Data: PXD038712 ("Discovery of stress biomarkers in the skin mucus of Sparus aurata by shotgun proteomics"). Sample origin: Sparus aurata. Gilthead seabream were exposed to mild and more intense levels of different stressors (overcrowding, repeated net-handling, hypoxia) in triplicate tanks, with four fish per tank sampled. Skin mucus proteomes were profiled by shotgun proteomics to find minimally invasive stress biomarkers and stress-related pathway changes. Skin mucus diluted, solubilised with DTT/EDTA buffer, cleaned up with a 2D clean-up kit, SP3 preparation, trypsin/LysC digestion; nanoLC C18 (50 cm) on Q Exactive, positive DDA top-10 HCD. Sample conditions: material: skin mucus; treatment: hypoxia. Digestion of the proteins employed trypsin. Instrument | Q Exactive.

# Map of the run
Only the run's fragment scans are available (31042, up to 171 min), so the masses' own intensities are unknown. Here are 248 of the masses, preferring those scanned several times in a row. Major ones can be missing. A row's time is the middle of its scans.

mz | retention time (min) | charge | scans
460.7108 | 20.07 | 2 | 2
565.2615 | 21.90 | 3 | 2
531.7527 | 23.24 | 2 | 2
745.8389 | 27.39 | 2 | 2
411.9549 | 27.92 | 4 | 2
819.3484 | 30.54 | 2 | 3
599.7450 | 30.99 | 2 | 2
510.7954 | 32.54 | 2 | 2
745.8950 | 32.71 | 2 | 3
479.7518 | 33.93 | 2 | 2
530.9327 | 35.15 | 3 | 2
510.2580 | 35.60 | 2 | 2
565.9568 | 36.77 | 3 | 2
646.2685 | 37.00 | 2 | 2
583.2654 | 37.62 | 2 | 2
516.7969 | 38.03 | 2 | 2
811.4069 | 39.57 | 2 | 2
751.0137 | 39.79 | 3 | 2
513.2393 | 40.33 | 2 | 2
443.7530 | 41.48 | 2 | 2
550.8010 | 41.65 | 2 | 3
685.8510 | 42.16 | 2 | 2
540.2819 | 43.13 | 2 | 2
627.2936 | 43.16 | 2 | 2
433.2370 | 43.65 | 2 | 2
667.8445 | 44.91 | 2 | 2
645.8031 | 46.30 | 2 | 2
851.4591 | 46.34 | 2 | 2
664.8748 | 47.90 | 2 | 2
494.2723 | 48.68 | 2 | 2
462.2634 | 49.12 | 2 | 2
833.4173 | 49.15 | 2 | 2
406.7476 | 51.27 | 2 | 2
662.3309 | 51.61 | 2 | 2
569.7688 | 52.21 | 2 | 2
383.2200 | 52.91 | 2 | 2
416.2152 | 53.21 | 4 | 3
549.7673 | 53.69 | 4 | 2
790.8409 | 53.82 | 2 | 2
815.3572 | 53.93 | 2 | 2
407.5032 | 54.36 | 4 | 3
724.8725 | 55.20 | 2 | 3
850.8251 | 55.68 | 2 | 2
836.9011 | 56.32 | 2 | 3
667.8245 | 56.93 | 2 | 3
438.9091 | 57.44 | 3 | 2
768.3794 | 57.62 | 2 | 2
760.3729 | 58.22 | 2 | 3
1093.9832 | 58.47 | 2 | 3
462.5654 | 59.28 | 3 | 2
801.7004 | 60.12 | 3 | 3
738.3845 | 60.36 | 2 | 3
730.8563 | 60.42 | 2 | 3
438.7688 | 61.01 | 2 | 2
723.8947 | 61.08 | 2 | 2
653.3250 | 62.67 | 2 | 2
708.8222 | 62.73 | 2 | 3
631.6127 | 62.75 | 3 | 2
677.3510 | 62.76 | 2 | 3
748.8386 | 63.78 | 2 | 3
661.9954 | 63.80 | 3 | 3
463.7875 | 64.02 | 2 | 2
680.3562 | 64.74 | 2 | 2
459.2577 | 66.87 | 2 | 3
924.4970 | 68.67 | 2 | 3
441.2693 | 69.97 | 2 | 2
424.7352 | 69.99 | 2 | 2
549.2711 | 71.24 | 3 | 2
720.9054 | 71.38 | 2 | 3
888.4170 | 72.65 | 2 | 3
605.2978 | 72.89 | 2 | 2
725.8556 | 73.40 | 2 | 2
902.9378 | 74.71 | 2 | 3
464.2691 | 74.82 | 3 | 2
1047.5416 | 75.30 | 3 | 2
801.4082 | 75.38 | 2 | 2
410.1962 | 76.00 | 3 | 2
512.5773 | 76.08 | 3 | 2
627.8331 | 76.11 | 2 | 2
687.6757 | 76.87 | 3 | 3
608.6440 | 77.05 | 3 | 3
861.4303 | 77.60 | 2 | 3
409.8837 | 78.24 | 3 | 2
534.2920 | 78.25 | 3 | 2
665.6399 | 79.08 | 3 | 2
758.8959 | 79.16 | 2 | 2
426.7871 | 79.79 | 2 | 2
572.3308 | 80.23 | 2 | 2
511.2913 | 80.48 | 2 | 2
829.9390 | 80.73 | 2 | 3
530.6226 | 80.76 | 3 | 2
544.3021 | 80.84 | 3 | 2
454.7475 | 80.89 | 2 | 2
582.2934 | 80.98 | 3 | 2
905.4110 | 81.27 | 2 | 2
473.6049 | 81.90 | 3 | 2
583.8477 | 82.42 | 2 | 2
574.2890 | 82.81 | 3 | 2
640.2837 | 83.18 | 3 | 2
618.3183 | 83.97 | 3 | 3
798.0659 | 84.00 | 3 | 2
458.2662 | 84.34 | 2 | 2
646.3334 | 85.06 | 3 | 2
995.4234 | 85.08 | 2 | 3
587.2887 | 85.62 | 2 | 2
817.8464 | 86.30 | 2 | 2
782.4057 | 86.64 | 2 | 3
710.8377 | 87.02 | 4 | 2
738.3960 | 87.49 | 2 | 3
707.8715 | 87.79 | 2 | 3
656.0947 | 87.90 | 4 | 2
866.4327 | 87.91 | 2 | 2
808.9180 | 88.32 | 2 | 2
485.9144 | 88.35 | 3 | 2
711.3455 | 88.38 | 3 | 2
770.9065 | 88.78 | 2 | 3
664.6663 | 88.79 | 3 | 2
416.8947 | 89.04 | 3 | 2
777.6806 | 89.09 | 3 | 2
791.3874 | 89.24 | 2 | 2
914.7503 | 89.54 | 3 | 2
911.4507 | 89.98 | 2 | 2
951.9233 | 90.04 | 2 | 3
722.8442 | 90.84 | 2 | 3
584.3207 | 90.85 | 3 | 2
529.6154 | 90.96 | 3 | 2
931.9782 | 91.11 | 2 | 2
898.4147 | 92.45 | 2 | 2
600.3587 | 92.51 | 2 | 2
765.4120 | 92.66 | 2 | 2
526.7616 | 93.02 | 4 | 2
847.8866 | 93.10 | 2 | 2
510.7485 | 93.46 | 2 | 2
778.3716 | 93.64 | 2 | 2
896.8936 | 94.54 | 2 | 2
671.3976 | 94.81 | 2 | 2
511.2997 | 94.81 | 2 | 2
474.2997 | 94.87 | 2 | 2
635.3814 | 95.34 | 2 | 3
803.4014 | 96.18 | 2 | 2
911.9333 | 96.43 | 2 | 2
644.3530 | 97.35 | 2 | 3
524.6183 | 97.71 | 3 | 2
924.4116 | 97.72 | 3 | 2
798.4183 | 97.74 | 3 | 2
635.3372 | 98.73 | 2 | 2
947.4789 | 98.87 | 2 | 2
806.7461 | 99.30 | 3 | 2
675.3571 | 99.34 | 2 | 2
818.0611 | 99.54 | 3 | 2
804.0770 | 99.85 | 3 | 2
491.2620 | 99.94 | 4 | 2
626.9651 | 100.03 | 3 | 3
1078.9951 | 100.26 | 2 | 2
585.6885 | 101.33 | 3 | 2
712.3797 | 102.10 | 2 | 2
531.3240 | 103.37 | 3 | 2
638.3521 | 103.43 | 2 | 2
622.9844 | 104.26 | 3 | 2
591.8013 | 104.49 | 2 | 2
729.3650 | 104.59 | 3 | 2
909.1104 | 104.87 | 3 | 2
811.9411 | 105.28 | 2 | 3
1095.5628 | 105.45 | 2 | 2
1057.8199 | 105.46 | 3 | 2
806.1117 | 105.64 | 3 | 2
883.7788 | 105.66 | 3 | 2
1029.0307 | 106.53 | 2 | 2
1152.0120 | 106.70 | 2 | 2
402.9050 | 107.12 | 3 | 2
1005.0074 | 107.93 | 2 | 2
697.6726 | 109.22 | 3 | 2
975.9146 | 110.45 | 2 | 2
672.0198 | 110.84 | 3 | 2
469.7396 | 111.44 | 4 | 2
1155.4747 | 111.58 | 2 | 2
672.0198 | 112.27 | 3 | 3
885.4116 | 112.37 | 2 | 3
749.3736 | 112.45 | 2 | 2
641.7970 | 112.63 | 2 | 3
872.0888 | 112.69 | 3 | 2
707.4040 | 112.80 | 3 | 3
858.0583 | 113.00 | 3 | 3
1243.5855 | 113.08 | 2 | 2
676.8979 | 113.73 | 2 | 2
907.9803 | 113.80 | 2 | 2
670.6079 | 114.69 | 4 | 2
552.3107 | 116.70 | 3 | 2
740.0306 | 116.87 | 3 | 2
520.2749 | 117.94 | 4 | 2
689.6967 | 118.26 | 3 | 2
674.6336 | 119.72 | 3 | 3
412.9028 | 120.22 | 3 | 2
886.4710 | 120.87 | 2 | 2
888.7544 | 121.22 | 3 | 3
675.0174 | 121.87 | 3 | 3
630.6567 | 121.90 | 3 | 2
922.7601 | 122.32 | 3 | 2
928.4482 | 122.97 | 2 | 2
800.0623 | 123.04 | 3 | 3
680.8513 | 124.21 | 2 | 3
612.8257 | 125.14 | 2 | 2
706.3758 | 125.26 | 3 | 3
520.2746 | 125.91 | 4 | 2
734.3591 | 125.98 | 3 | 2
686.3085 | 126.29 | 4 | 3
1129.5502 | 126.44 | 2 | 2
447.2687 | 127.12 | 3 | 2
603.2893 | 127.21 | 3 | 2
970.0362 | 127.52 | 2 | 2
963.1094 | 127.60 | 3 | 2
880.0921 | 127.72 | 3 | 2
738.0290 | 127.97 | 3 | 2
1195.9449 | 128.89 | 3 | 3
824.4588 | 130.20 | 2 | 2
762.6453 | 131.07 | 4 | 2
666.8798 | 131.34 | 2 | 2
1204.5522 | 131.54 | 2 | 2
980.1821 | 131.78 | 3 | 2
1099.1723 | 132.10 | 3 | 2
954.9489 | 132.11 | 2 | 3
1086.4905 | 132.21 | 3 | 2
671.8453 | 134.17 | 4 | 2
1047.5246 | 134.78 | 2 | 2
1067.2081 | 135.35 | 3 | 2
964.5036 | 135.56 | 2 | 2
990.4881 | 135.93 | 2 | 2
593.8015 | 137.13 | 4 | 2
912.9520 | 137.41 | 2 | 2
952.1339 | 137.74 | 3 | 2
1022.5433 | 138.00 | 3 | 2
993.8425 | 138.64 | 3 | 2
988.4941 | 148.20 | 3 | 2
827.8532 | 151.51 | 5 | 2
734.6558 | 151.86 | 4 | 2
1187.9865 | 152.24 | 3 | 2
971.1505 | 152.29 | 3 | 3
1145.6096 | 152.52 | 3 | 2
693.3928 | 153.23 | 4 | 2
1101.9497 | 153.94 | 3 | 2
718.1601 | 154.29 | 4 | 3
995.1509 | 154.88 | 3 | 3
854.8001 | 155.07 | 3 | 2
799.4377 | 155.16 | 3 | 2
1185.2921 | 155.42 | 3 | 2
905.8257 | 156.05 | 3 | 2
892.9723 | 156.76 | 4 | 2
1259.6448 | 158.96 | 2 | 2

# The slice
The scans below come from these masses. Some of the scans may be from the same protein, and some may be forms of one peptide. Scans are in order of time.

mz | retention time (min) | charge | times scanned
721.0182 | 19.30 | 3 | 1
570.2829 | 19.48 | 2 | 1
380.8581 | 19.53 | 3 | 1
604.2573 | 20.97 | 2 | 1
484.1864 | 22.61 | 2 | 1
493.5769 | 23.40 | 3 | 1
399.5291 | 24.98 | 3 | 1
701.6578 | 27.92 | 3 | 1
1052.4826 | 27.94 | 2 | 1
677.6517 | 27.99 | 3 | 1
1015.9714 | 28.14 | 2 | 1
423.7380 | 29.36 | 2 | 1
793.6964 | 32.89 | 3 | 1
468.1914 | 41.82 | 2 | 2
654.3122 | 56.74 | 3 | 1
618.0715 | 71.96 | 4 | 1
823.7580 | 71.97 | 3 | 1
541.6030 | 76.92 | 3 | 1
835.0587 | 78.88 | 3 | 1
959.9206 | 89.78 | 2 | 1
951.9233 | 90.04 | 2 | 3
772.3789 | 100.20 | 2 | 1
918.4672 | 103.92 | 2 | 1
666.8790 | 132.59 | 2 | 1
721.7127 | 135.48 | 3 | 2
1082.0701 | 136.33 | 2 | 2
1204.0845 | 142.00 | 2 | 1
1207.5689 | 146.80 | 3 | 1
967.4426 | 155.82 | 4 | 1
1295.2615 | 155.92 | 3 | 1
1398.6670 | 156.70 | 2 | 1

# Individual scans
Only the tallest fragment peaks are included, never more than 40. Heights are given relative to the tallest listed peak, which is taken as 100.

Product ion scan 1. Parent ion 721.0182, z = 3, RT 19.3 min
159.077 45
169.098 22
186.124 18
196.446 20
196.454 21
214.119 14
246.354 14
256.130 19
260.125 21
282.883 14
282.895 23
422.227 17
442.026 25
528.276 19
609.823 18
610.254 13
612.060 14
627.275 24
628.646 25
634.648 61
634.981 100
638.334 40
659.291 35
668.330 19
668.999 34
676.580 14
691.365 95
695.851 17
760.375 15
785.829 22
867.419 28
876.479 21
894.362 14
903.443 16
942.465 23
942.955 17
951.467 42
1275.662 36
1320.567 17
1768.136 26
Identified fragments:
* 422.227 = y4
* 691.365 = y7 +PAT
* 876.479 = y9 +GK
* 609.823 = y13^2
* 1275.662 = y14 +G
* 638.334 = y14^2
* 695.851 = y15^2 +N(+0.98)
* 867.419 = y18^2 +SQQ
* 951.467 = y20^2 +PA
* 634.648 = y20^3
* 668.330 = y21^3 +T
* 159.077 = b2 +SA
* 260.125 = b3 +T
* 942.465 = y20-H2O^2
* 942.955 = y20-NH3^2
* 256.130 = int. PAS
* 528.276 = int. PGSTGK
* 627.275 = int. PASQQN(+0.98)
* 634.981 = y20^3 iso1
Call: SATPASQQN(+0.98)GPGSTGKPATSTSK
Certainty: very likely
From: THO complex subunit 2 (THOC2, A0A671YRM5)

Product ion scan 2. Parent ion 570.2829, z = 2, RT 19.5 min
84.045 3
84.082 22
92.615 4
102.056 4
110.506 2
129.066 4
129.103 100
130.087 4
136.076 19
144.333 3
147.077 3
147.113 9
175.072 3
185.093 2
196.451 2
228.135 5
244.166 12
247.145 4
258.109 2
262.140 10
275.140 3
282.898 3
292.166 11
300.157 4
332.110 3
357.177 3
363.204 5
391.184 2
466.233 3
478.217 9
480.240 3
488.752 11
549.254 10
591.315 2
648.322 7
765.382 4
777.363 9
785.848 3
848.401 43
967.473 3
Identified fragments:
* 147.113 = y1 +K
* 262.140 = y2 +D
* 391.184 = y3 +E
* 478.217 = y4 +S
* 549.254 = y5 +A
* 648.322 = y6 +V
* 777.363 = y7 +E
* 848.401 = y8 +A
* 488.752 = y9^2 +K
* 292.166 = b2 +YK
* 363.204 = b3 +A
* 591.315 = b5 +EV
* 129.103 = y1-H2O
* 130.087 = y1-NH3
* 480.240 = y9-NH3^2
* 275.140 = b2-NH3
* 300.157 = int. AEV
* 332.110 = int. SED
* 84.045 = Imm-E-H2O
* 84.082 = Imm-K-NH3
* 102.056 = Imm-E
* 136.076 = Imm-Y
Call: YKAEVASEDK
Certainty: near certain
From: 14-3-3 domain-containing protein (ywhaz, A0A671TNW1)

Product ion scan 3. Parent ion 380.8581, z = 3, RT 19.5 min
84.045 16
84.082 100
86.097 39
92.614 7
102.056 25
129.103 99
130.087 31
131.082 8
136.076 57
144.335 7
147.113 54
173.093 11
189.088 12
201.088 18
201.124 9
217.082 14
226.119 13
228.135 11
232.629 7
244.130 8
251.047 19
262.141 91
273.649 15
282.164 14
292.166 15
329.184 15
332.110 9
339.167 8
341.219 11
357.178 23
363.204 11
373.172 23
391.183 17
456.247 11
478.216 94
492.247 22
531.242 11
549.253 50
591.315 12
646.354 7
Identified fragments:
* 147.113 = y1 +K
* 262.141 = y2 +D
* 391.183 = y3 +E
* 478.216 = y4 +S
* 549.253 = y5 +A
* 292.166 = b2 +YK
* 363.204 = b3 +A
* 492.247 = b4 +E
* 591.315 = b5 +V
* 129.103 = y1-H2O
* 130.087 = y1-NH3
* 244.130 = y2-H2O
* 373.172 = y3-H2O
* 531.242 = y5-H2O
* 173.093 = int. AE-CO
* 189.088 = int. SE-CO
* 201.088 = int. AE
* 217.082 = int. SE
* 329.184 = int. KAE
* 332.110 = int. SED
* 84.045 = Imm-E-H2O
* 84.082 = Imm-K-NH3
* 102.056 = Imm-E
* 136.076 = Imm-Y
Call: YKAEVASEDK picked at isotope +1
Certainty: near certain
From: 14-3-3 domain-containing protein (ywhaz, A0A671TNW1)

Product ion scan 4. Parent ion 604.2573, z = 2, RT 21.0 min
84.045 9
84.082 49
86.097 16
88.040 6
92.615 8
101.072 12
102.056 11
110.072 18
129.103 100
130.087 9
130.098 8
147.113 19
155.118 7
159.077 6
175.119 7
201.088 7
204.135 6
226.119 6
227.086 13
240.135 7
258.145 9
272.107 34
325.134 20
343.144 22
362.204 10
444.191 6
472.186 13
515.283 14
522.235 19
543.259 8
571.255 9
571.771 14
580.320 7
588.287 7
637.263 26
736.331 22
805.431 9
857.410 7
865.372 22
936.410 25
Identified fragments:
* 147.113 = y1 +K
* 362.204 = y3 +SQ
* 522.235 = y4 +C(+57.02)
* 637.263 = y5 +D
* 736.331 = y6 +V
* 865.372 = y7 +E
* 936.410 = y8 +A
* 272.107 = b2 +C(+39.99)K
* 343.144 = b3 +A
* 472.186 = b4 +E
* 571.255 = b5 +V
* 129.103 = y1-H2O
* 130.087 = y1-NH3
* 258.145 = y2-NH3
* 325.134 = b3-H2O
* 444.191 = a4
* 543.259 = a5
* 201.088 = int. AE
* 84.045 = Imm-E-H2O
* 84.082 = Imm-K-NH3
* 88.040 = Imm-D
* 101.072 = Imm-Q
* 102.056 = Imm-E
Call: C(+39.99)KAEVDC(+57.02)SQK
Certainty: likely
From: 14-3-3 domain-containing protein (ywhaz, A0A671TNW1), if the peptide is right

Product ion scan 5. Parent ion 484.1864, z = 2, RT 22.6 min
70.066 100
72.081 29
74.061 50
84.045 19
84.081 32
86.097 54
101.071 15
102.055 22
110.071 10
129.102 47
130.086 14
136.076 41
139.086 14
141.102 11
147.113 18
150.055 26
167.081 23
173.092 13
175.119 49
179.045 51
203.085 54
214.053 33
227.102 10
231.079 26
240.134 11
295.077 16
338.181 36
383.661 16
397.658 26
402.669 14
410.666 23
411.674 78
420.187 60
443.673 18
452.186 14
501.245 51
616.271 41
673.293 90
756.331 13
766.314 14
Identified fragments:
* 175.119 = y1 +R
* 338.181 = y2 +Y
* 501.245 = y3 +Y
* 616.271 = y4 +D
* 673.293 = y5 +G
* 410.666 = y6^2 +M(+15.99)
* 295.077 = b2 +M(+15.99)M(+15.99)
* 756.331 = y6-CH4SO
* 231.079 = b2-CH4SO
* 452.186 = precursor-CH4SO^2
* 136.076 = Imm-Y
Call: M(+15.99)M(+15.99)GDYYR
Certainty: near certain
From: 14-3-3 domain-containing protein (ywhaz, A0A671TNW1)

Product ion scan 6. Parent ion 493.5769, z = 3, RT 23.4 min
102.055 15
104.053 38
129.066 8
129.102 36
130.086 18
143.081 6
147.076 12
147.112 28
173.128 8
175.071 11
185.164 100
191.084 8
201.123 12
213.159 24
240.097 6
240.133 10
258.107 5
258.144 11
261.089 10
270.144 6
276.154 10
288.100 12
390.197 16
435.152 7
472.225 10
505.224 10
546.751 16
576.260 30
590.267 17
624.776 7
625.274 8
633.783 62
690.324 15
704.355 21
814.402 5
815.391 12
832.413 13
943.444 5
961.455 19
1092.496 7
Identified fragments:
* 147.112 = y1 +K
* 276.154 = y2 +E
* 390.197 = y3 +N
* 505.224 = y4 +D
* 576.260 = y5 +A
* 704.355 = y6 +K
* 832.413 = y7 +Q
* 961.455 = y8 +E
* 1092.496 = y9 +M
* 546.751 = y9^2
* 590.267 = y10^2 +S
* 633.783 = y11^2 +S
* 690.324 = y12^2 +L
* 213.159 = b2 +VL
* 129.102 = y1-H2O
* 130.086 = y1-NH3
* 258.144 = y2-H2O
* 814.402 = y7-H2O
* 815.391 = y7-NH3
* 943.444 = y8-H2O
* 472.225 = y8-H2O^2
* 624.776 = y11-H2O^2
* 625.274 = y11-NH3^2
* 185.164 = a2
* 147.076 = int. SS-CO
* 173.128 = int. LS-CO
* 175.071 = int. SS
* 201.123 = int. LS
* 240.097 = int. EQ-H2O
* 258.107 = int. EQ
* 261.089 = int. ME
* 435.152 = int. SSME
* 102.055 = Imm-E
* 104.053 = Imm-M
Call: VLSSMEQKADNEK
Certainty: near certain
From: 14-3-3 domain-containing protein (ywhaz, A0A671TNW1)

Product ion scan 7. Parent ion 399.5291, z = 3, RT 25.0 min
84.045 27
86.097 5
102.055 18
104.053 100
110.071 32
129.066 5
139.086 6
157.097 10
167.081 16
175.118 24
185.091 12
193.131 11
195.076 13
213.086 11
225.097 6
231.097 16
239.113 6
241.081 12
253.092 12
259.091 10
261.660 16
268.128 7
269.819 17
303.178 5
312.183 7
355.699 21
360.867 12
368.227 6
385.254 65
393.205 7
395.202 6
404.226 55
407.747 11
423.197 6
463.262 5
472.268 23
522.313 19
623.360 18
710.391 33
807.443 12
Identified fragments:
* 175.118 = y1 +R
* 385.254 = y3 +PI
* 193.131 = y3^2
* 522.313 = y4 +H
* 261.660 = y4^2
* 623.360 = y5 +T
* 312.183 = y5^2
* 710.391 = y6 +S
* 355.699 = y6^2
* 807.443 = y7 +P
* 404.226 = y7^2
* 269.819 = y7^3
* 259.091 = b2 +EE
* 368.227 = y3-NH3
* 303.178 = y5-H2O^2
* 241.081 = b2-H2O
* 102.055 = a1
* 231.097 = a2
* 157.097 = int. PS-CO
* 167.081 = int. PS-H2O
* 185.091 = int. PS
* 239.113 = int. TH
* 423.197 = int. PSTH
* 84.045 = Imm-E-H2O
* 86.097 = Imm-L/I
* 104.053 = Imm-M
* 110.071 = Imm-H
Call: EEMPSTHPIR
Certainty: near certain
From: 14-3-3 domain-containing protein (ywhaz, A0A671TNW1)

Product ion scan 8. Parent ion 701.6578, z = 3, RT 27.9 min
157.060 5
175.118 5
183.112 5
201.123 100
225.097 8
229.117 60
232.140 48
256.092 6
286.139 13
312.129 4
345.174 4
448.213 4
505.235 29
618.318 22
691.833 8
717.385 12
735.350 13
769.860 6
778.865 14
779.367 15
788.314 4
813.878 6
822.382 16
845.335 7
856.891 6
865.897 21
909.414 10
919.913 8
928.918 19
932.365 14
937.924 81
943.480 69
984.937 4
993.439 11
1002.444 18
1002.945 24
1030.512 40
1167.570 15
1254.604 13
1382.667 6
Identified fragments:
* 175.118 = y1 +R
* 232.140 = y2 +G
* 448.213 = y4 +TD
* 505.235 = y5 +G
* 618.318 = y6 +L
* 717.385 = y7 +V
* 943.480 = y9 +PE
* 1030.512 = y10 +S
* 1167.570 = y11 +H
* 1254.604 = y12 +S
* 1382.667 = y14 +GA
* 691.833 = y14^2
* 735.350 = y15^2 +S
* 778.865 = y16^2 +S
* 822.382 = y17^2 +S
* 865.897 = y18^2 +S
* 909.414 = y19^2 +S
* 937.924 = y20^2 +G
* 1002.444 = y21^2 +E
* 229.117 = b2 +VE
* 286.139 = b3 +G
* 769.860 = y16-H2O^2
* 856.891 = y18-H2O^2
* 928.918 = y20-H2O^2
* 993.439 = y21-H2O^2
* 201.123 = a2
* 225.097 = int. SH
* 312.129 = int. SHS
* 779.367 = y16^2 iso1
* 1002.945 = y21^2 iso1
Call: VEGSSSSSGASHSPEVLGTDGR
Certainty: near certain
From: a variant or close relative of Ig-like domain-containing protein (A0A671VD15)

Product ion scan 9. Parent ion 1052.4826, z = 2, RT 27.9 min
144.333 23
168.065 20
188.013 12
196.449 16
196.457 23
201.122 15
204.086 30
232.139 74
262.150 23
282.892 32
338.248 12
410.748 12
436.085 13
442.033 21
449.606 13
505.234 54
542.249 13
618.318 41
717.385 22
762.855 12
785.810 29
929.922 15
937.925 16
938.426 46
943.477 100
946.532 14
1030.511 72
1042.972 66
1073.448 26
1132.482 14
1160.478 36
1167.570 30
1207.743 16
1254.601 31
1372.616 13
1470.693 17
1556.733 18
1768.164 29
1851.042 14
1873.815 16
Identified fragments:
* 232.139 = y2 +GR
* 505.234 = y5 +GTD
* 618.318 = y6 +L
* 717.385 = y7 +V
* 943.477 = y9 +PE
* 1030.511 = y10 +S
* 1167.570 = y11 +H
* 1254.601 = y12 +S
* 1556.733 = y16
* 937.925 = y20^2
* 1073.448 = b12
* 1160.478 = b13 +S
* 201.122 = a2
* 1132.482 = a13
* 1042.972 = precursor-H2O^2
* 938.426 = y20^2 iso1
Call: VEGSSSSSGASHSPEVLGTDGR picked at isotope +1
Certainty: very likely
From: a variant or close relative of Ig-like domain-containing protein (A0A671VD15)

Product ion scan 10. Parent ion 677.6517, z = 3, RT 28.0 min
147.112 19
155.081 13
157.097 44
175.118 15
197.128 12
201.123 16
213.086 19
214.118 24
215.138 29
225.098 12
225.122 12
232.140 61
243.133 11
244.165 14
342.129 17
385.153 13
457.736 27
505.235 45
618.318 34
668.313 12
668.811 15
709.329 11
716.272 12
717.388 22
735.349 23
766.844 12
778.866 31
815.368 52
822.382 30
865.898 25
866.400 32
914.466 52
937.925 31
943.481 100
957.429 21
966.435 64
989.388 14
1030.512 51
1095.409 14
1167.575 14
Identified fragments:
* 175.118 = y1 +R
* 232.140 = y2 +G
* 505.235 = y5 +GTD
* 618.318 = y6 +L
* 717.388 = y7 +V
* 943.481 = y9 +PE
* 1030.512 = y10 +S
* 1167.575 = y11 +H
* 735.349 = y15^2
* 778.866 = y16^2 +S
* 822.382 = y17^2 +S
* 865.898 = y18^2 +S
* 937.925 = y20^2 +GS
* 966.435 = y21^2 +G
* 157.097 = b2 +VG
* 214.118 = b3 +G
* 957.429 = y21-H2O^2
* 225.098 = int. SH
* 866.400 = y18^2 iso1
Call: VGGSSSSSGASHSPEVLGTDGR
Certainty: near certain
From: Ig-like domain-containing protein (A0A671VD15)

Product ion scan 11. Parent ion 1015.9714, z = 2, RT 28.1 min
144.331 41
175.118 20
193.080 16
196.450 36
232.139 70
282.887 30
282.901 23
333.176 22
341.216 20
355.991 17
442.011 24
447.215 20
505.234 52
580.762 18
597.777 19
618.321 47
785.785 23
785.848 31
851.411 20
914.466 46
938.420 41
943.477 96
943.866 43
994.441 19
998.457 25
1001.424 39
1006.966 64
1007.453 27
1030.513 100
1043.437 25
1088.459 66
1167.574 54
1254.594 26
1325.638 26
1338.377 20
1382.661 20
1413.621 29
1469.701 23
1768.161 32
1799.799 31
The same neutral mass as scan 10, at another charge and at about the same time. The peaks in common include that scan's y1, y2, y5, y6, y9, y10 and y11.
Identified fragments:
* 175.118 = y1 +R
* 232.139 = y2 +G
* 505.234 = y5 +GTD
* 618.321 = y6 +L
* 943.477 = y9 +PEV
* 1030.513 = y10 +S
* 1167.574 = y11 +H
* 1254.594 = y12 +S
* 1325.638 = y13 +A
* 1382.661 = y14 +G
* 1469.701 = y15 +S
* 1001.424 = b12
* 1088.459 = b13 +S
* 1413.621 = b16 +PEV
* 1799.799 = b20
* 1006.966 = precursor-H2O^2
* 1007.453 = precursor-NH3^2
Call: VGGSSSSSGASHSPEVLGTDGR
Certainty: near certain
From: Ig-like domain-containing protein (A0A671VD15)

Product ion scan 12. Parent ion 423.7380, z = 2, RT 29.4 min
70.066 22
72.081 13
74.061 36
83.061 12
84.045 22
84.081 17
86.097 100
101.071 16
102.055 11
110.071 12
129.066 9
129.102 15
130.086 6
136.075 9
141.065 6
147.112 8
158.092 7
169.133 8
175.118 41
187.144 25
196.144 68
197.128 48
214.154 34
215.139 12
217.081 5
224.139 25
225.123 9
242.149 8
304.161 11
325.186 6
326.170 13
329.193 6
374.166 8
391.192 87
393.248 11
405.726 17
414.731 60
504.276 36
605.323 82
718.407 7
Identified fragments:
* 175.118 = y1 +R
* 304.161 = y2 +E
* 391.192 = y3 +S
* 504.276 = y4 +L
* 605.323 = y5 +T
* 718.407 = y6 +L
* 242.149 = b2 +QL
* 158.092 = y1-NH3
* 374.166 = y3-NH3
* 224.139 = b2-H2O
* 225.123 = b2-NH3
* 325.186 = b3-H2O
* 326.170 = b3-NH3
* 101.071 = a1
* 214.154 = a2
* 414.731 = precursor-H2O^2
* 187.144 = int. LT-CO
* 197.128 = int. LT-H2O
* 215.139 = int. LT
* 217.081 = int. SE
* 74.061 = Imm-T
* 84.045 = Imm-E-H2O
* 86.097 = Imm-L/I
* 102.055 = Imm-E
Call: QLTLSER
Certainty: toss-up
Alternatives: LQTLSER, long shot

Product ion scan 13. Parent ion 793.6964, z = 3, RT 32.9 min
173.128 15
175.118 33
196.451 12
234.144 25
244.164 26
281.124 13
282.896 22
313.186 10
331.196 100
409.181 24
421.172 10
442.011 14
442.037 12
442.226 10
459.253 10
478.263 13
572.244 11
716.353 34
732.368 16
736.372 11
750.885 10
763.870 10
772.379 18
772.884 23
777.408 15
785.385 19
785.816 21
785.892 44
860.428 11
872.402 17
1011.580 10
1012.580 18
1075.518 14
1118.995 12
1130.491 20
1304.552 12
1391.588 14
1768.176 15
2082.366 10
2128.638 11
Identified fragments:
* 234.144 = y2 +SK
* 331.196 = y3 +P
* 459.253 = y4 +Q
* 732.368 = y6 +C(+57.02)L
* 860.428 = y7 +Q
* 1075.518 = y9 +SQ
* 1118.995 = y19^2
* 872.402 = b8
* 1130.491 = b10 +EE
* 1304.552 = b12 +SS
* 1391.588 = b13 +S
* 313.186 = y3-H2O
* 442.226 = y4-NH3
Call: AASEERLDEESSSQQC(+57.02)LQPSK
Certainty: near certain
From: Phosphatidylinositol transfer protein membrane associated 2 (PITPNM2, A0A671UW67)

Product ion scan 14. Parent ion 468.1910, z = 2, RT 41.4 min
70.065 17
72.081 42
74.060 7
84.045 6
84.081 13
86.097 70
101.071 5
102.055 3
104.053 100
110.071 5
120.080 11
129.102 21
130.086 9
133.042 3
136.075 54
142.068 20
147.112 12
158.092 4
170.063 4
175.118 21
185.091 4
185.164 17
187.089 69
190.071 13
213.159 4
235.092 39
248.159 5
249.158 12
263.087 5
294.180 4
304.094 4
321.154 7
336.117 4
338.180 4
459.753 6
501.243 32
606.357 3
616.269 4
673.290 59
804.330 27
Compared with scan 5, this peptide measures about 31.99 Da lighter. Shared peaks include that scan's y1, y2, y3, y4 and y5. Moved by the same mass: that scan's b2 to 263.087.
Identified fragments:
* 175.118 = y1 +R
* 338.180 = y2 +Y
* 501.243 = y3 +Y
* 616.269 = y4 +D
* 673.290 = y5 +G
* 804.330 = y6 +M
* 263.087 = b2 +MM
* 158.092 = y1-NH3
* 321.154 = y2-NH3
* 235.092 = a2
* 304.094 = int. MGD
* 336.117 = int. GDY
* 104.053 = Imm-M
* 136.075 = Imm-Y
Call: MMGDYYR
Certainty: near certain
From: 14-3-3 domain-containing protein (ywhaz, A0A671TNW1)

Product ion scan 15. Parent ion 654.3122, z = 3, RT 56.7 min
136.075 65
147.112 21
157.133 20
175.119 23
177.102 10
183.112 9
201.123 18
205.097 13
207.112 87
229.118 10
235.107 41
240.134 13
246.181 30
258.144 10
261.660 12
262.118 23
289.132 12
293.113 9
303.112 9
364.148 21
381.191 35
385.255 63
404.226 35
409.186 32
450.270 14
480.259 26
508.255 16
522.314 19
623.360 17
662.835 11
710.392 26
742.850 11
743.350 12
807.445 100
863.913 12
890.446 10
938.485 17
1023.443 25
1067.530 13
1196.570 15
Compared with scan 7, this peptide measures about 764.35 Da heavier. Recurring here: that scan's y1, y3, y4, y4^2, y5, y6, y7 and y7^2. Moved by the same mass: scan 7's b2 to 1023.443 (b8 here).
Identified fragments:
* 175.119 = y1 +R
* 385.255 = y3 +PI
* 522.314 = y4 +H
* 261.660 = y4^2
* 623.360 = y5 +T
* 710.392 = y6 +S
* 807.445 = y7 +P
* 404.226 = y7^2
* 938.485 = y8 +M
* 1067.530 = y9 +E
* 1196.570 = y10 +E
* 662.835 = y11^2 +K
* 742.850 = y12^2 +C(+57.02)
* 863.913 = y14^2 +EL
* 235.107 = b2 +AY
* 364.148 = b3 +E
* 1023.443 = b8
* 207.112 = a2
* 240.134 = int. KE-H2O
* 258.144 = int. KE
* 289.132 = int. C(+57.02)K
* 293.113 = int. YE
* 136.075 = Imm-Y
* 743.350 = y12^2 iso1
Call: AYELC(+57.02)KEEMPSTHPIR
Certainty: near certain
From: 14-3-3 domain-containing protein (ywhaz, A0A671TNW1)

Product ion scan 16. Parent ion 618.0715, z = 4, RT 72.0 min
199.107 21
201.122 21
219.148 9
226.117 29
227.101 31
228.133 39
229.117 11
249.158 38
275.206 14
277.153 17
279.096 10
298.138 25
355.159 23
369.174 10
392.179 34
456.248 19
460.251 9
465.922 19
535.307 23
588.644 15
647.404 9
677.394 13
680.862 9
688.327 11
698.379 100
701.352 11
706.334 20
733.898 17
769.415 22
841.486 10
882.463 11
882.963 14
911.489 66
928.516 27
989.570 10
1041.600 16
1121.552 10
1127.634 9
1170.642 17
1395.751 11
Identified fragments:
* 275.206 = y2 +KK
* 647.404 = y6
* 841.486 = y8 +GH
* 928.516 = y9 +S
* 1041.600 = y10 +I
* 1170.642 = y11 +E
* 1395.751 = y13 +PQ
* 698.379 = y13^2
* 465.922 = y13^3
* 733.898 = y14^2 +A
* 769.415 = y15^2 +A
* 882.463 = y17^2 +PE
* 588.644 = y17^3
* 277.153 = b2 +IY
* 392.179 = b3 +D
* 706.334 = b6 +LSN
* 911.489 = y9-NH3
* 456.248 = y9-NH3^2
* 688.327 = b6-H2O
* 249.158 = a2
* 199.107 = int. PE-CO
* 201.122 = int. LS
* 226.117 = int. PQ
* 227.101 = int. PE
* 229.117 = int. DL
* 279.096 = int. YD
* 298.138 = int. PEA
* 355.159 = int. PQE
* 369.174 = int. PEAA
* 882.963 = y17^2 iso1
Call: IYDLSNPEAAPQEISGHTSAIKK
Certainty: near certain
From: Serine-threonine kinase receptor-associated protein (STRAP, A0A671V5K3)

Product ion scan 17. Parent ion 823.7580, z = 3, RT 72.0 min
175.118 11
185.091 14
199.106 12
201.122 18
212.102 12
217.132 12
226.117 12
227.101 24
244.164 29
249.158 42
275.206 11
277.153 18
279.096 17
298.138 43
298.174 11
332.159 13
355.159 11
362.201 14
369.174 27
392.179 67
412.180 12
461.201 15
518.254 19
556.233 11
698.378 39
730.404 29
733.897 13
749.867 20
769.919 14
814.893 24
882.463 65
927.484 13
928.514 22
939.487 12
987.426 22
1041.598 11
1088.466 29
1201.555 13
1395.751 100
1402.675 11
Same neutral mass as scan 16, at another charge and at about the same time. The peaks in common include scan 16's b3, y2, y9, y10, y13, y13^2, y14^2 and y17^2.
Identified fragments:
* 275.206 = y2 +KK
* 928.514 = y9
* 1041.598 = y10 +I
* 1395.751 = y13 +PQE
* 698.378 = y13^2
* 733.897 = y14^2 +A
* 882.463 = y17^2 +PEA
* 939.487 = y18^2 +N
* 277.153 = b2 +IY
* 392.179 = b3 +D
* 249.158 = a2
* 199.106 = int. PE-CO
* 201.122 = int. LS
* 212.102 = int. NP
* 226.117 = int. PQ
* 227.101 = int. PE
* 279.096 = int. YD
* 298.138 = int. PEA
* 355.159 = int. PQE
* 369.174 = int. PEAA
* 412.180 = int. NPEA
Call: IYDLSNPEAAPQEISGHTSAIKK
Certainty: very likely
From: Serine-threonine kinase receptor-associated protein (STRAP, A0A671V5K3)
Probable co-eluting peptide: FPSLLTHNENMNTK, 2+, precursor 823.41. Ions: b3 332.159, y3 362.201, y8 987.426, y9 1088.466, y10 1201.555

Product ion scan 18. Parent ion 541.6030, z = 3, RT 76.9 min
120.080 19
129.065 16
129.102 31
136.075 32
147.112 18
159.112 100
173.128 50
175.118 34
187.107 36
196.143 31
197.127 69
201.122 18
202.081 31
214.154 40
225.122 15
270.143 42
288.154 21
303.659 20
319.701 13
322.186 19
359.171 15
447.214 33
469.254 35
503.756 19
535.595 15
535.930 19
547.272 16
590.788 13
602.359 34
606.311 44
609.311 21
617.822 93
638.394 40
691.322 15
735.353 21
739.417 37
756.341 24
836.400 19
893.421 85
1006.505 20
Identified fragments:
* 175.118 = y1 +R
* 322.186 = y2 +F
* 469.254 = y3 +F
* 606.311 = y4 +H
* 303.659 = y4^2
* 735.353 = y5 +E
* 836.400 = y6 +T
* 893.421 = y7 +G
* 447.214 = y7^2
* 1006.505 = y8 +L
* 503.756 = y8^2
* 547.272 = y9^2 +S
* 590.788 = y10^2 +S
* 691.322 = y12^2 +SN
* 359.171 = y5-H2O^2
* 225.122 = b2-NH3
* 214.154 = a2
* 535.595 = precursor-H2O^3
* 173.128 = int. LS-CO
* 201.122 = int. LS
* 202.081 = int. SN
* 270.143 = int. SSL-H2O
* 288.154 = int. SSL
* 120.080 = Imm-F
* 535.930 = precursor-H2O^3 iso1
Call: QLSNSSLGTEHFFR
Certainty: near certain
From: Si:dkey-85k7.12 (A0A671UPQ6)

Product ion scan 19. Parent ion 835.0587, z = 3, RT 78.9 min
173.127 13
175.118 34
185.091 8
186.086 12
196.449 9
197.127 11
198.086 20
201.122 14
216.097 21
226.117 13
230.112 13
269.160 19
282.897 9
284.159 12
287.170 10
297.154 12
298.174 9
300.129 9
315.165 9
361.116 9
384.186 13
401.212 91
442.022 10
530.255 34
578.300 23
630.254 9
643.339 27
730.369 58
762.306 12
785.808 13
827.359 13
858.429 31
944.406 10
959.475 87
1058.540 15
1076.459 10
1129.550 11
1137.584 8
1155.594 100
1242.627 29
Identified fragments:
* 175.118 = y1 +R
* 401.212 = y3 +PE
* 530.255 = y4 +E
* 643.339 = y5 +L
* 730.369 = y6 +S
* 858.429 = y7 +Q
* 959.475 = y8 +T
* 1058.540 = y9 +V
* 1155.594 = y10 +P
* 578.300 = y10^2
* 1242.627 = y11 +S
* 216.097 = b3 +AGS
* 315.165 = b4 +V
* 762.306 = b8
* 1076.459 = b11 +SLN
* 1137.584 = y10-H2O
* 198.086 = b3-H2O
* 297.154 = b4-H2O
* 384.186 = b5-H2O
* 944.406 = b10-H2O
* 287.170 = a4
* 173.127 = int. SL-CO
* 185.091 = int. SP
* 186.086 = int. GQ
* 197.127 = int. PV
* 201.122 = int. SL
* 230.112 = int. TQ
* 284.159 = int. SPV
* 298.174 = int. PVT
* 300.129 = int. NGQ
* 361.116 = int. C(+57.02)EA
Call: AGSVSC(+57.02)EASLNGQSPVTQSLEPER
Certainty: near certain
From: Ig-like domain-containing protein (A0A671VD15)

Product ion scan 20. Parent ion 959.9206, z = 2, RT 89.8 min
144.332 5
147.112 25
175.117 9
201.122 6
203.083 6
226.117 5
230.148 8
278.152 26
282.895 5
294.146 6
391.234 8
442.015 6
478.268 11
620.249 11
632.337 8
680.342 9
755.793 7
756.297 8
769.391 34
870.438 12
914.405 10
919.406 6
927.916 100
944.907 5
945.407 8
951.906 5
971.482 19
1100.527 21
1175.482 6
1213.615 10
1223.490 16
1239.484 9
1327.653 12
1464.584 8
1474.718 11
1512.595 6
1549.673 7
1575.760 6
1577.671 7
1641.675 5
Identified fragments:
* 147.112 = y1 +K
* 278.152 = y2 +M
* 391.234 = y3 +L
* 478.268 = y4 +S
* 680.342 = y6 +MA
* 1239.484 = b10
* 620.249 = b10^2
* 1641.675 = b14
* 1175.482 = b10-CH4SO
* 755.793 = b13-H2O^2
* 756.297 = b13-NH3^2
* 1577.671 = b14-CH4SO
* 927.916 = precursor-CH4SO^2
Call: M(+15.99)AEQAERYEDMASLMK
Certainty: likely
Alternatives: MAEQAERYEDM(+15.99)ASLMK, long shot
From: 14-3-3 domain-containing protein (ywhaz, A0A671TNW1)
Probable co-eluting peptide: SSGLTFNLETTPSGPQQR, 2+, precursor 960.48. Ions: y1 175.117, y7 769.391, y8 870.438, y9 971.482, y10 1100.527, y11 1213.615, y12 1327.653, y13 1474.718, y14 1575.760

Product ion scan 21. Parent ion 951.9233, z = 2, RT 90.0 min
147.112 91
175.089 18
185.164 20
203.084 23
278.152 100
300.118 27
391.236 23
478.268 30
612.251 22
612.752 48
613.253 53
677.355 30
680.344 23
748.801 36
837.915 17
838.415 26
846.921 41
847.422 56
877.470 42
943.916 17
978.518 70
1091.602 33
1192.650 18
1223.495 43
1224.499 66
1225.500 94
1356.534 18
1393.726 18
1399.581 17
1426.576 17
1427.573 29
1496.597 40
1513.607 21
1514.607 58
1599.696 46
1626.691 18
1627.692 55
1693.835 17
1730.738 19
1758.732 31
Identified fragments:
* 147.112 = y1 +K
* 278.152 = y2 +M
* 391.236 = y3 +L
* 478.268 = y4 +S
* 680.344 = y6 +MA
* 203.084 = b2 +MA
* 1223.495 = b10
* 612.251 = b10^2
* 175.089 = a2
Call: MAEQAERYEDMASLMK
Certainty: very likely
From: 14-3-3 domain-containing protein (ywhaz, A0A671TNW1)

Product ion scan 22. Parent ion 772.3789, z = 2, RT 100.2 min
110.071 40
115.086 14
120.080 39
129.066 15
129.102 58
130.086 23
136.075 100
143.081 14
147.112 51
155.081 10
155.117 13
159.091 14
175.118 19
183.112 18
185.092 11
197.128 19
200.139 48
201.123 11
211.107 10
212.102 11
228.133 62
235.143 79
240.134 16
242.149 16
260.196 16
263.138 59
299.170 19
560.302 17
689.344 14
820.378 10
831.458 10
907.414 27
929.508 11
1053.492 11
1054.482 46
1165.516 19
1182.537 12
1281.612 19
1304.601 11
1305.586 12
Identified fragments:
* 147.112 = y1 +K
* 260.196 = y2 +L
* 560.302 = y5 +GDQ
* 689.344 = y6 +E
* 820.378 = y7 +M
* 907.414 = y8 +S
* 1054.482 = y9 +F
* 1182.537 = y10 +Q
* 1281.612 = y11 +V
* 263.138 = b2 +YV
* 129.102 = y1-H2O
* 130.086 = y1-NH3
* 1165.516 = y10-NH3
* 235.143 = a2
* 200.139 = int. VQ-CO
* 228.133 = int. VQ
* 242.149 = int. QL
* 120.080 = Imm-F
* 136.075 = Imm-Y
Call: YVVQFSMEGDQLK
Certainty: near certain
From: Poly [ADP-ribose] polymerase (parp4, A0A671Z2W0)

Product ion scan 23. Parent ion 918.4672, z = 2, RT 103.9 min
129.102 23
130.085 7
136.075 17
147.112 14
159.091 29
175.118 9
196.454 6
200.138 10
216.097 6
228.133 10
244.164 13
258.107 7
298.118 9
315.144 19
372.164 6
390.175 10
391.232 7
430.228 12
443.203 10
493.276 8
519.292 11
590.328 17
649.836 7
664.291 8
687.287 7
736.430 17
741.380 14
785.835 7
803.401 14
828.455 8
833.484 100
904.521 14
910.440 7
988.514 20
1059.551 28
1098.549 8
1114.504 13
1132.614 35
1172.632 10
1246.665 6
Identified fragments:
* 147.112 = y1 +K
* 244.164 = y2 +P
* 736.430 = y7
* 833.484 = y8 +P
* 904.521 = y9 +A
* 1132.614 = y11 +PM
* 1246.665 = y12 +N
* 315.144 = b2 +WQ
* 443.203 = b3 +Q
* 129.102 = y1-H2O
* 130.085 = y1-NH3
* 298.118 = b2-NH3
* 687.287 = b5-NH3
* 200.138 = int. VQ-CO
* 228.133 = int. VQ
* 390.175 = int. QFN
* 391.232 = int. PPPV
* 493.276 = int. PPVQA
* 519.292 = int. PPPVQ
* 590.328 = int. PPPVQA
* 159.091 = Imm-W
Call: WQQFNPMAPPPVQAPK
Certainty: near certain
From: Poly [ADP-ribose] polymerase (parp4, A0A671Z2W0)

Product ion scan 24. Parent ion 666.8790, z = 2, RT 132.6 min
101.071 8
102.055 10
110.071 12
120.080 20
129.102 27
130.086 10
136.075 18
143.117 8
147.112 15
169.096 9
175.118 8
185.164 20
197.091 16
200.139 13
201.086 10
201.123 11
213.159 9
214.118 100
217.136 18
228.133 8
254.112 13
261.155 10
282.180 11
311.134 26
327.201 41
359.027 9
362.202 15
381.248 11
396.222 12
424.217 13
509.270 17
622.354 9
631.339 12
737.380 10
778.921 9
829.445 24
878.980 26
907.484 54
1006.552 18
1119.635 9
Identified fragments: nothing assigned
Call: no reliable match

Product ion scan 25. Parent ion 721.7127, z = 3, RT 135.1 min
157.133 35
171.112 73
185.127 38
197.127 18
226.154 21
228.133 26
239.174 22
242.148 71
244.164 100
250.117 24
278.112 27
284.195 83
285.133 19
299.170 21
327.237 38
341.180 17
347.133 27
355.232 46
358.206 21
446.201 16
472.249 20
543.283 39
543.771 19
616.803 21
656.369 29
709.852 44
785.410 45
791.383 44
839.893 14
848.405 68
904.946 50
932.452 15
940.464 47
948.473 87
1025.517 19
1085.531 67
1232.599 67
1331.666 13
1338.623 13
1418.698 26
Identified fragments:
* 244.164 = y2 +PK
* 358.206 = y3 +N
* 472.249 = y4 +N
* 543.283 = y5 +A
* 656.369 = y6 +I
* 785.410 = y7 +E
* 948.473 = y8 +Y
* 1085.531 = y9 +H
* 1232.599 = y10 +F
* 616.803 = y10^2
* 1331.666 = y11 +V
* 1418.698 = y12 +S
* 709.852 = y12^2
* 791.383 = y13^2 +Y
* 848.405 = y14^2 +N
* 904.946 = y15^2 +L
* 940.464 = y16^2 +A
* 1025.517 = y18^2 +GL
* 171.112 = b2 +LG
* 284.195 = b3 +L
* 355.232 = b4 +A
* 226.154 = y2-H2O
* 341.180 = y3-NH3
* 839.893 = y14-NH3^2
* 327.237 = a4
* 157.133 = int. LA-CO
* 185.127 = int. LA
* 228.133 = int. LN
* 242.148 = int. GLA
* 250.117 = int. NY-CO
* 278.112 = int. NY
* 285.133 = int. FH
* 299.170 = int. ALN
Call: LGLALNYSVFHYEIANNPK
Certainty: near certain
From: 14-3-3 domain-containing protein (ywhaz, A0A671TNW1)

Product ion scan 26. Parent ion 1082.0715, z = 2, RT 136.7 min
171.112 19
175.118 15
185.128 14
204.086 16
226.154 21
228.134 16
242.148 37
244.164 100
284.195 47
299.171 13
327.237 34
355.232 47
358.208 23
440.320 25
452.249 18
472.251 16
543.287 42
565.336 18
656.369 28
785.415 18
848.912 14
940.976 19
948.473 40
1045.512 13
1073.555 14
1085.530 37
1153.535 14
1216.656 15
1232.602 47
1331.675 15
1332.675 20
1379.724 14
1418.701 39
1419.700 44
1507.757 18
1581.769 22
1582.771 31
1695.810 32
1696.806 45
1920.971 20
The same neutral mass as scan 25, at another charge, but 2 min later. Shared peaks include that scan's y5, y6, y7, y8, y9, y10, y11 and y12.
Identified fragments:
* 244.164 = y2 +PK
* 358.208 = y3 +N
* 472.251 = y4 +N
* 543.287 = y5 +A
* 656.369 = y6 +I
* 785.415 = y7 +E
* 948.473 = y8 +Y
* 1085.530 = y9 +H
* 1232.602 = y10 +F
* 1331.675 = y11 +V
* 1418.701 = y12 +S
* 1581.769 = y13 +Y
* 1695.810 = y14 +N
* 171.112 = b2 +LG
* 284.195 = b3 +L
* 355.232 = b4 +A
* 1507.757 = b13
* 226.154 = y2-H2O
* 565.336 = b6-NH3
* 327.237 = a4
* 1073.555 = precursor-NH3^2
* 185.128 = int. LA
* 228.134 = int. LN
* 242.148 = int. GLA
* 299.171 = int. ALN
* 1332.675 = y11 iso1
* 1419.700 = y12 iso1
* 1582.771 = y13 iso1
* 1696.806 = y14 iso1
Call: LGLALNYSVFHYEIANNPK
Certainty: very likely
From: 14-3-3 domain-containing protein (ywhaz, A0A671TNW1)

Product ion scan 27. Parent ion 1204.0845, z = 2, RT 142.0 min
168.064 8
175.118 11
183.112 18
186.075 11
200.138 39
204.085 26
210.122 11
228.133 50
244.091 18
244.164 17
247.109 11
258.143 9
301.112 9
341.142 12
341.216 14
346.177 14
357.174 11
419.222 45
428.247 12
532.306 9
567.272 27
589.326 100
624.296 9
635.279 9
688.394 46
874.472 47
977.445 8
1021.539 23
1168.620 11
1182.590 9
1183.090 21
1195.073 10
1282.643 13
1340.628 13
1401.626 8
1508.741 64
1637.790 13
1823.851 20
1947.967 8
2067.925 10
Identified fragments:
* 419.222 = y4
* 532.306 = y5 +I
* 589.326 = y6 +G
* 688.394 = y7 +V
* 874.472 = y8 +W
* 1021.539 = y9 +F
* 1282.643 = y11 +NF
* 1508.741 = y13 +PE
* 1637.790 = y14 +E
* 1823.851 = y16 +GE
* 228.133 = b2 +QV
* 341.216 = b3 +I
* 258.143 = y2-NH3
* 210.122 = b2-H2O
* 567.272 = b5-NH3
* 624.296 = b6-NH3
* 200.138 = a2
* 1195.073 = precursor-H2O^2
* 244.091 = int. NE
* 301.112 = int. NEG
* 341.142 = int. PEN
* 357.174 = int. INE
* 635.279 = int. PENFF
Call: QVINEGEEPENFFWVGIGSQK
Certainty: near certain
From: Protein flightless-1 homolog (FLII, A0A671WMV8)

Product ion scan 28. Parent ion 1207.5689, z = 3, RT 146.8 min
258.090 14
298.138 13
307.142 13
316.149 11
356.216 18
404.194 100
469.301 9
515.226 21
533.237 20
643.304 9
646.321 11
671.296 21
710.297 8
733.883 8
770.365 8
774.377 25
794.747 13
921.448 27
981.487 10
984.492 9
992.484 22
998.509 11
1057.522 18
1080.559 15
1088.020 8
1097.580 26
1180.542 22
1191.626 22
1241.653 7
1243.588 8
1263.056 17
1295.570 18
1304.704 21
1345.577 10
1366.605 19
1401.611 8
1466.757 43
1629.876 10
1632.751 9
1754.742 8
Identified fragments:
* 307.142 = y2 +C(+57.02)K
* 404.194 = y3 +P
* 533.237 = y4 +E
* 646.321 = y5 +L
* 774.377 = y7 +GA
* 921.448 = y8 +F
* 992.484 = y9 +A
* 1180.542 = y11 +GM
* 1295.570 = y12 +D
* 1366.605 = y13 +A
* 1754.742 = y16 +DC(+57.02)L
* 356.216 = b3 +ELL
* 469.301 = b4 +I
* 998.509 = b9
* 1097.580 = b10 +V
* 515.226 = y4-H2O
* 981.487 = b9-NH3
* 1080.559 = b10-NH3
* 258.090 = int. PC(+57.02)
Call: ELLIANSQEVPSGESNVVDC(+57.02)LADGMAFGALEPC(+57.02)K
Certainty: very likely
From: Poly [ADP-ribose] polymerase (PARP1, A0A671XE96)

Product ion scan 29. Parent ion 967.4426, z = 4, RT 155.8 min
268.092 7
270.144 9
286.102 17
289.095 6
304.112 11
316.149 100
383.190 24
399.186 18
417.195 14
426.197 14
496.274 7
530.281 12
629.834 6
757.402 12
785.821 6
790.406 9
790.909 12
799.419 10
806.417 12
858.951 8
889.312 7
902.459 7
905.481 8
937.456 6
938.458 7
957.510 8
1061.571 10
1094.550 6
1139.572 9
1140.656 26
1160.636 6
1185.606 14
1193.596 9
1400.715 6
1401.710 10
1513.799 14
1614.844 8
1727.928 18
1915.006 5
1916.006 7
Identified fragments:
* 316.149 = y3 +PAE
* 304.112 = b3 +DST
* 417.195 = b4 +L
* 530.281 = b5 +I
* 902.459 = b8 +MQL
* 1400.715 = b12
* 1513.799 = b13 +L
* 757.402 = b13^2
* 1614.844 = b14 +T
* 1727.928 = b15 +L
* 957.510 = b16^2 +W
* 426.197 = y4-H2O
* 286.102 = b3-H2O
* 399.186 = b4-H2O
* 799.419 = b14-NH3^2
* 289.095 = int. C(+57.02)Q
* 1401.710 = b12 iso1
Call: DSTLIMQLLRDNLTLWTSDSC(+57.02)QADGEDSEQQPAE
Certainty: very likely
From: 14-3-3 domain-containing protein (ywhaz, A0A671TNW1)

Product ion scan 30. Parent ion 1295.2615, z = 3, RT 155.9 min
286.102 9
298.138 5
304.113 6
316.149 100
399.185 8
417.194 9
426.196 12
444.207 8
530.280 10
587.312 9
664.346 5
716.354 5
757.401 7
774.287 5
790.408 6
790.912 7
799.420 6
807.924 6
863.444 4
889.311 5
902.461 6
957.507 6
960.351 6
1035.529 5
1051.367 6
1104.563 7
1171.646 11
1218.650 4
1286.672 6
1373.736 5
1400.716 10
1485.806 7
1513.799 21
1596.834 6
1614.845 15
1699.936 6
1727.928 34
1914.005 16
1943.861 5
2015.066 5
Identified fragments:
* 316.149 = y3 +PAE
* 444.207 = y4 +Q
* 304.113 = b3 +DST
* 417.194 = b4 +L
* 530.280 = b5 +I
* 902.461 = b8 +MQL
* 1171.646 = b10 +LR
* 1286.672 = b11 +D
* 1400.716 = b12 +N
* 1513.799 = b13 +L
* 757.401 = b13^2
* 1614.845 = b14 +T
* 807.924 = b14^2
* 1727.928 = b15 +L
* 298.138 = y3-H2O
* 426.196 = y4-H2O
* 286.102 = b3-H2O
* 399.185 = b4-H2O
* 1596.834 = b14-H2O
* 799.420 = b14-NH3^2
* 1485.806 = a13
* 1699.936 = a15
Call: DSTLIMQLLRDNLTLW(+15.99)TSDSC(+57.02)QADGEDSEQQPAE picked at isotope +1
Certainty: very likely
From: 14-3-3 domain-containing protein (ywhaz, A0A671TNW1)

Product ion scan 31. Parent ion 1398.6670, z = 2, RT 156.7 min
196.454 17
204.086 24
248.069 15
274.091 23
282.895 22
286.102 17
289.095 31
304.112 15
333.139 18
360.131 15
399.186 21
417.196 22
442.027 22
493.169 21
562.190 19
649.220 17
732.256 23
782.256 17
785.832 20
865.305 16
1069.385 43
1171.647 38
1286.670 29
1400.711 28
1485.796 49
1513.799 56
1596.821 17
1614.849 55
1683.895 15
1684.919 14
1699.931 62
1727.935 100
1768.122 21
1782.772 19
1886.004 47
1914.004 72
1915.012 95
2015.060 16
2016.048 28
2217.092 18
Relative to scan 29, the neutral mass is about 1070.42 Da lighter. The peaks in common include that scan's b3, b4, b12, b13, b14 and b15.
Identified fragments:
* 333.139 = y3 +QAD
* 493.169 = y4 +C(+57.02)
* 782.256 = y7 +SDS
* 1069.385 = y9 +WT
* 304.112 = b3 +DST
* 417.196 = b4 +L
* 1171.647 = b10
* 1286.670 = b11 +D
* 1400.711 = b12 +N
* 1513.799 = b13 +L
* 1614.849 = b14 +T
* 1727.935 = b15 +L
* 1914.004 = b16 +W
* 2015.060 = b17 +T
* 2217.092 = b19 +SD
* 562.190 = y5-H2O
* 865.305 = y8-H2O
* 286.102 = b3-H2O
* 399.186 = b4-H2O
* 1596.821 = b14-H2O
* 1485.796 = a13
* 1699.931 = a15
* 1886.004 = a16
* 248.069 = int. SC(+57.02)
* 289.095 = int. C(+57.02)Q
* 360.131 = int. C(+57.02)QA
* 1915.012 = b16 iso1
* 2016.048 = b17 iso1
Call: DSTLIMQLLRDNLTLWTSDSC(+57.02)QAD
Certainty: near certain
From: 14-3-3 domain-containing protein (ywhaz, A0A671TNW1)

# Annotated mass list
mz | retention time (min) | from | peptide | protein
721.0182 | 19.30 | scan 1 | SATPASQQN(+0.98)GPGSTGKPATSTSK | THOC2
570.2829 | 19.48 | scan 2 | YKAEVASEDK | ywhaz
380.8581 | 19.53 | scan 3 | YKAEVASEDK picked at isotope +1 | ywhaz
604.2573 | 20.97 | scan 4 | C(+39.99)KAEVDC(+57.02)SQK (uncertain) | ywhaz, if the peptide is right
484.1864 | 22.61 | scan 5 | M(+15.99)M(+15.99)GDYYR | ywhaz
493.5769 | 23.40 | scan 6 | VLSSMEQKADNEK | ywhaz
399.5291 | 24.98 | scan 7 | EEMPSTHPIR | ywhaz
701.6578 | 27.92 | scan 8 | VEGSSSSSGASHSPEVLGTDGR | a variant or close relative of Ig-like domain-containing protein (A0A671VD15)
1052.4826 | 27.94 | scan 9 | VEGSSSSSGASHSPEVLGTDGR picked at isotope +1 | a variant or close relative of Ig-like domain-containing protein (A0A671VD15)
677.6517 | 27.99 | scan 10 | VGGSSSSSGASHSPEVLGTDGR | Ig-like domain-containing protein (A0A671VD15)
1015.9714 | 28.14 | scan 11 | VGGSSSSSGASHSPEVLGTDGR | Ig-like domain-containing protein (A0A671VD15)
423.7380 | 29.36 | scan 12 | QLTLSER (only a guess) | -
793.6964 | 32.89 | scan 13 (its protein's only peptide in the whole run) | AASEERLDEESSSQQC(+57.02)LQPSK | PITPNM2 (rests on one peptide)
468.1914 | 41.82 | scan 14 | MMGDYYR | ywhaz
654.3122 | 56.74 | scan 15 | AYELC(+57.02)KEEMPSTHPIR | ywhaz
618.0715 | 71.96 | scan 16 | IYDLSNPEAAPQEISGHTSAIKK | STRAP
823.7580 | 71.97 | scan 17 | IYDLSNPEAAPQEISGHTSAIKK | STRAP
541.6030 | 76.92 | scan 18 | QLSNSSLGTEHFFR | Si:dkey-85k7.12 (A0A671UPQ6)
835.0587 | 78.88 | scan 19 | AGSVSC(+57.02)EASLNGQSPVTQSLEPER | Ig-like domain-containing protein (A0A671VD15)
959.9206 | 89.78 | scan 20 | M(+15.99)AEQAERYEDMASLMK (site uncertain) | ywhaz
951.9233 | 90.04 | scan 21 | MAEQAERYEDMASLMK | ywhaz
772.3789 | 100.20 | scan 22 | YVVQFSMEGDQLK | parp4
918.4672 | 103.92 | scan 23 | WQQFNPMAPPPVQAPK | parp4
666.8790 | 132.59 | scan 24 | no label | -
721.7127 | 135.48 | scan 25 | LGLALNYSVFHYEIANNPK | ywhaz
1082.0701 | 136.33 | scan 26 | LGLALNYSVFHYEIANNPK | ywhaz
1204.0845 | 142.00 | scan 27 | QVINEGEEPENFFWVGIGSQK | FLII
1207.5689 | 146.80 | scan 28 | ELLIANSQEVPSGESNVVDC(+57.02)LADGMAFGALEPC(+57.02)K | PARP1
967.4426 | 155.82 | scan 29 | DSTLIMQLLRDNLTLWTSDSC(+57.02)QADGEDSEQQPAE | ywhaz
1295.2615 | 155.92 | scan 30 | DSTLIMQLLRDNLTLW(+15.99)TSDSC(+57.02)QADGEDSEQQPAE picked at isotope +1 | ywhaz
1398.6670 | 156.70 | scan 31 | DSTLIMQLLRDNLTLWTSDSC(+57.02)QAD | ywhaz

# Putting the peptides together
- Scans 2, 3, 5, 6, 7, 14, 15, 20, 21, 25, 26, 29, 30 and 31: 9 peptides of 14-3-3 domain-containing protein (ywhaz, A0A671TNW1). These scans cover residues 13-28, 63-75, 122-138, 153-187 and 214-247 of its 247 residues. Scan 4 may belong here too.
- Scans 8, 9, 10, 11 and 19: 3 peptides of Ig-like domain-containing protein (A0A671VD15) or of its close relatives.
- Scans 22 and 23: 2 peptides of Poly [ADP-ribose] polymerase (parp4, A0A671Z2W0). These scans cover residues 579-591 and 1078-1093 of its 1856 residues.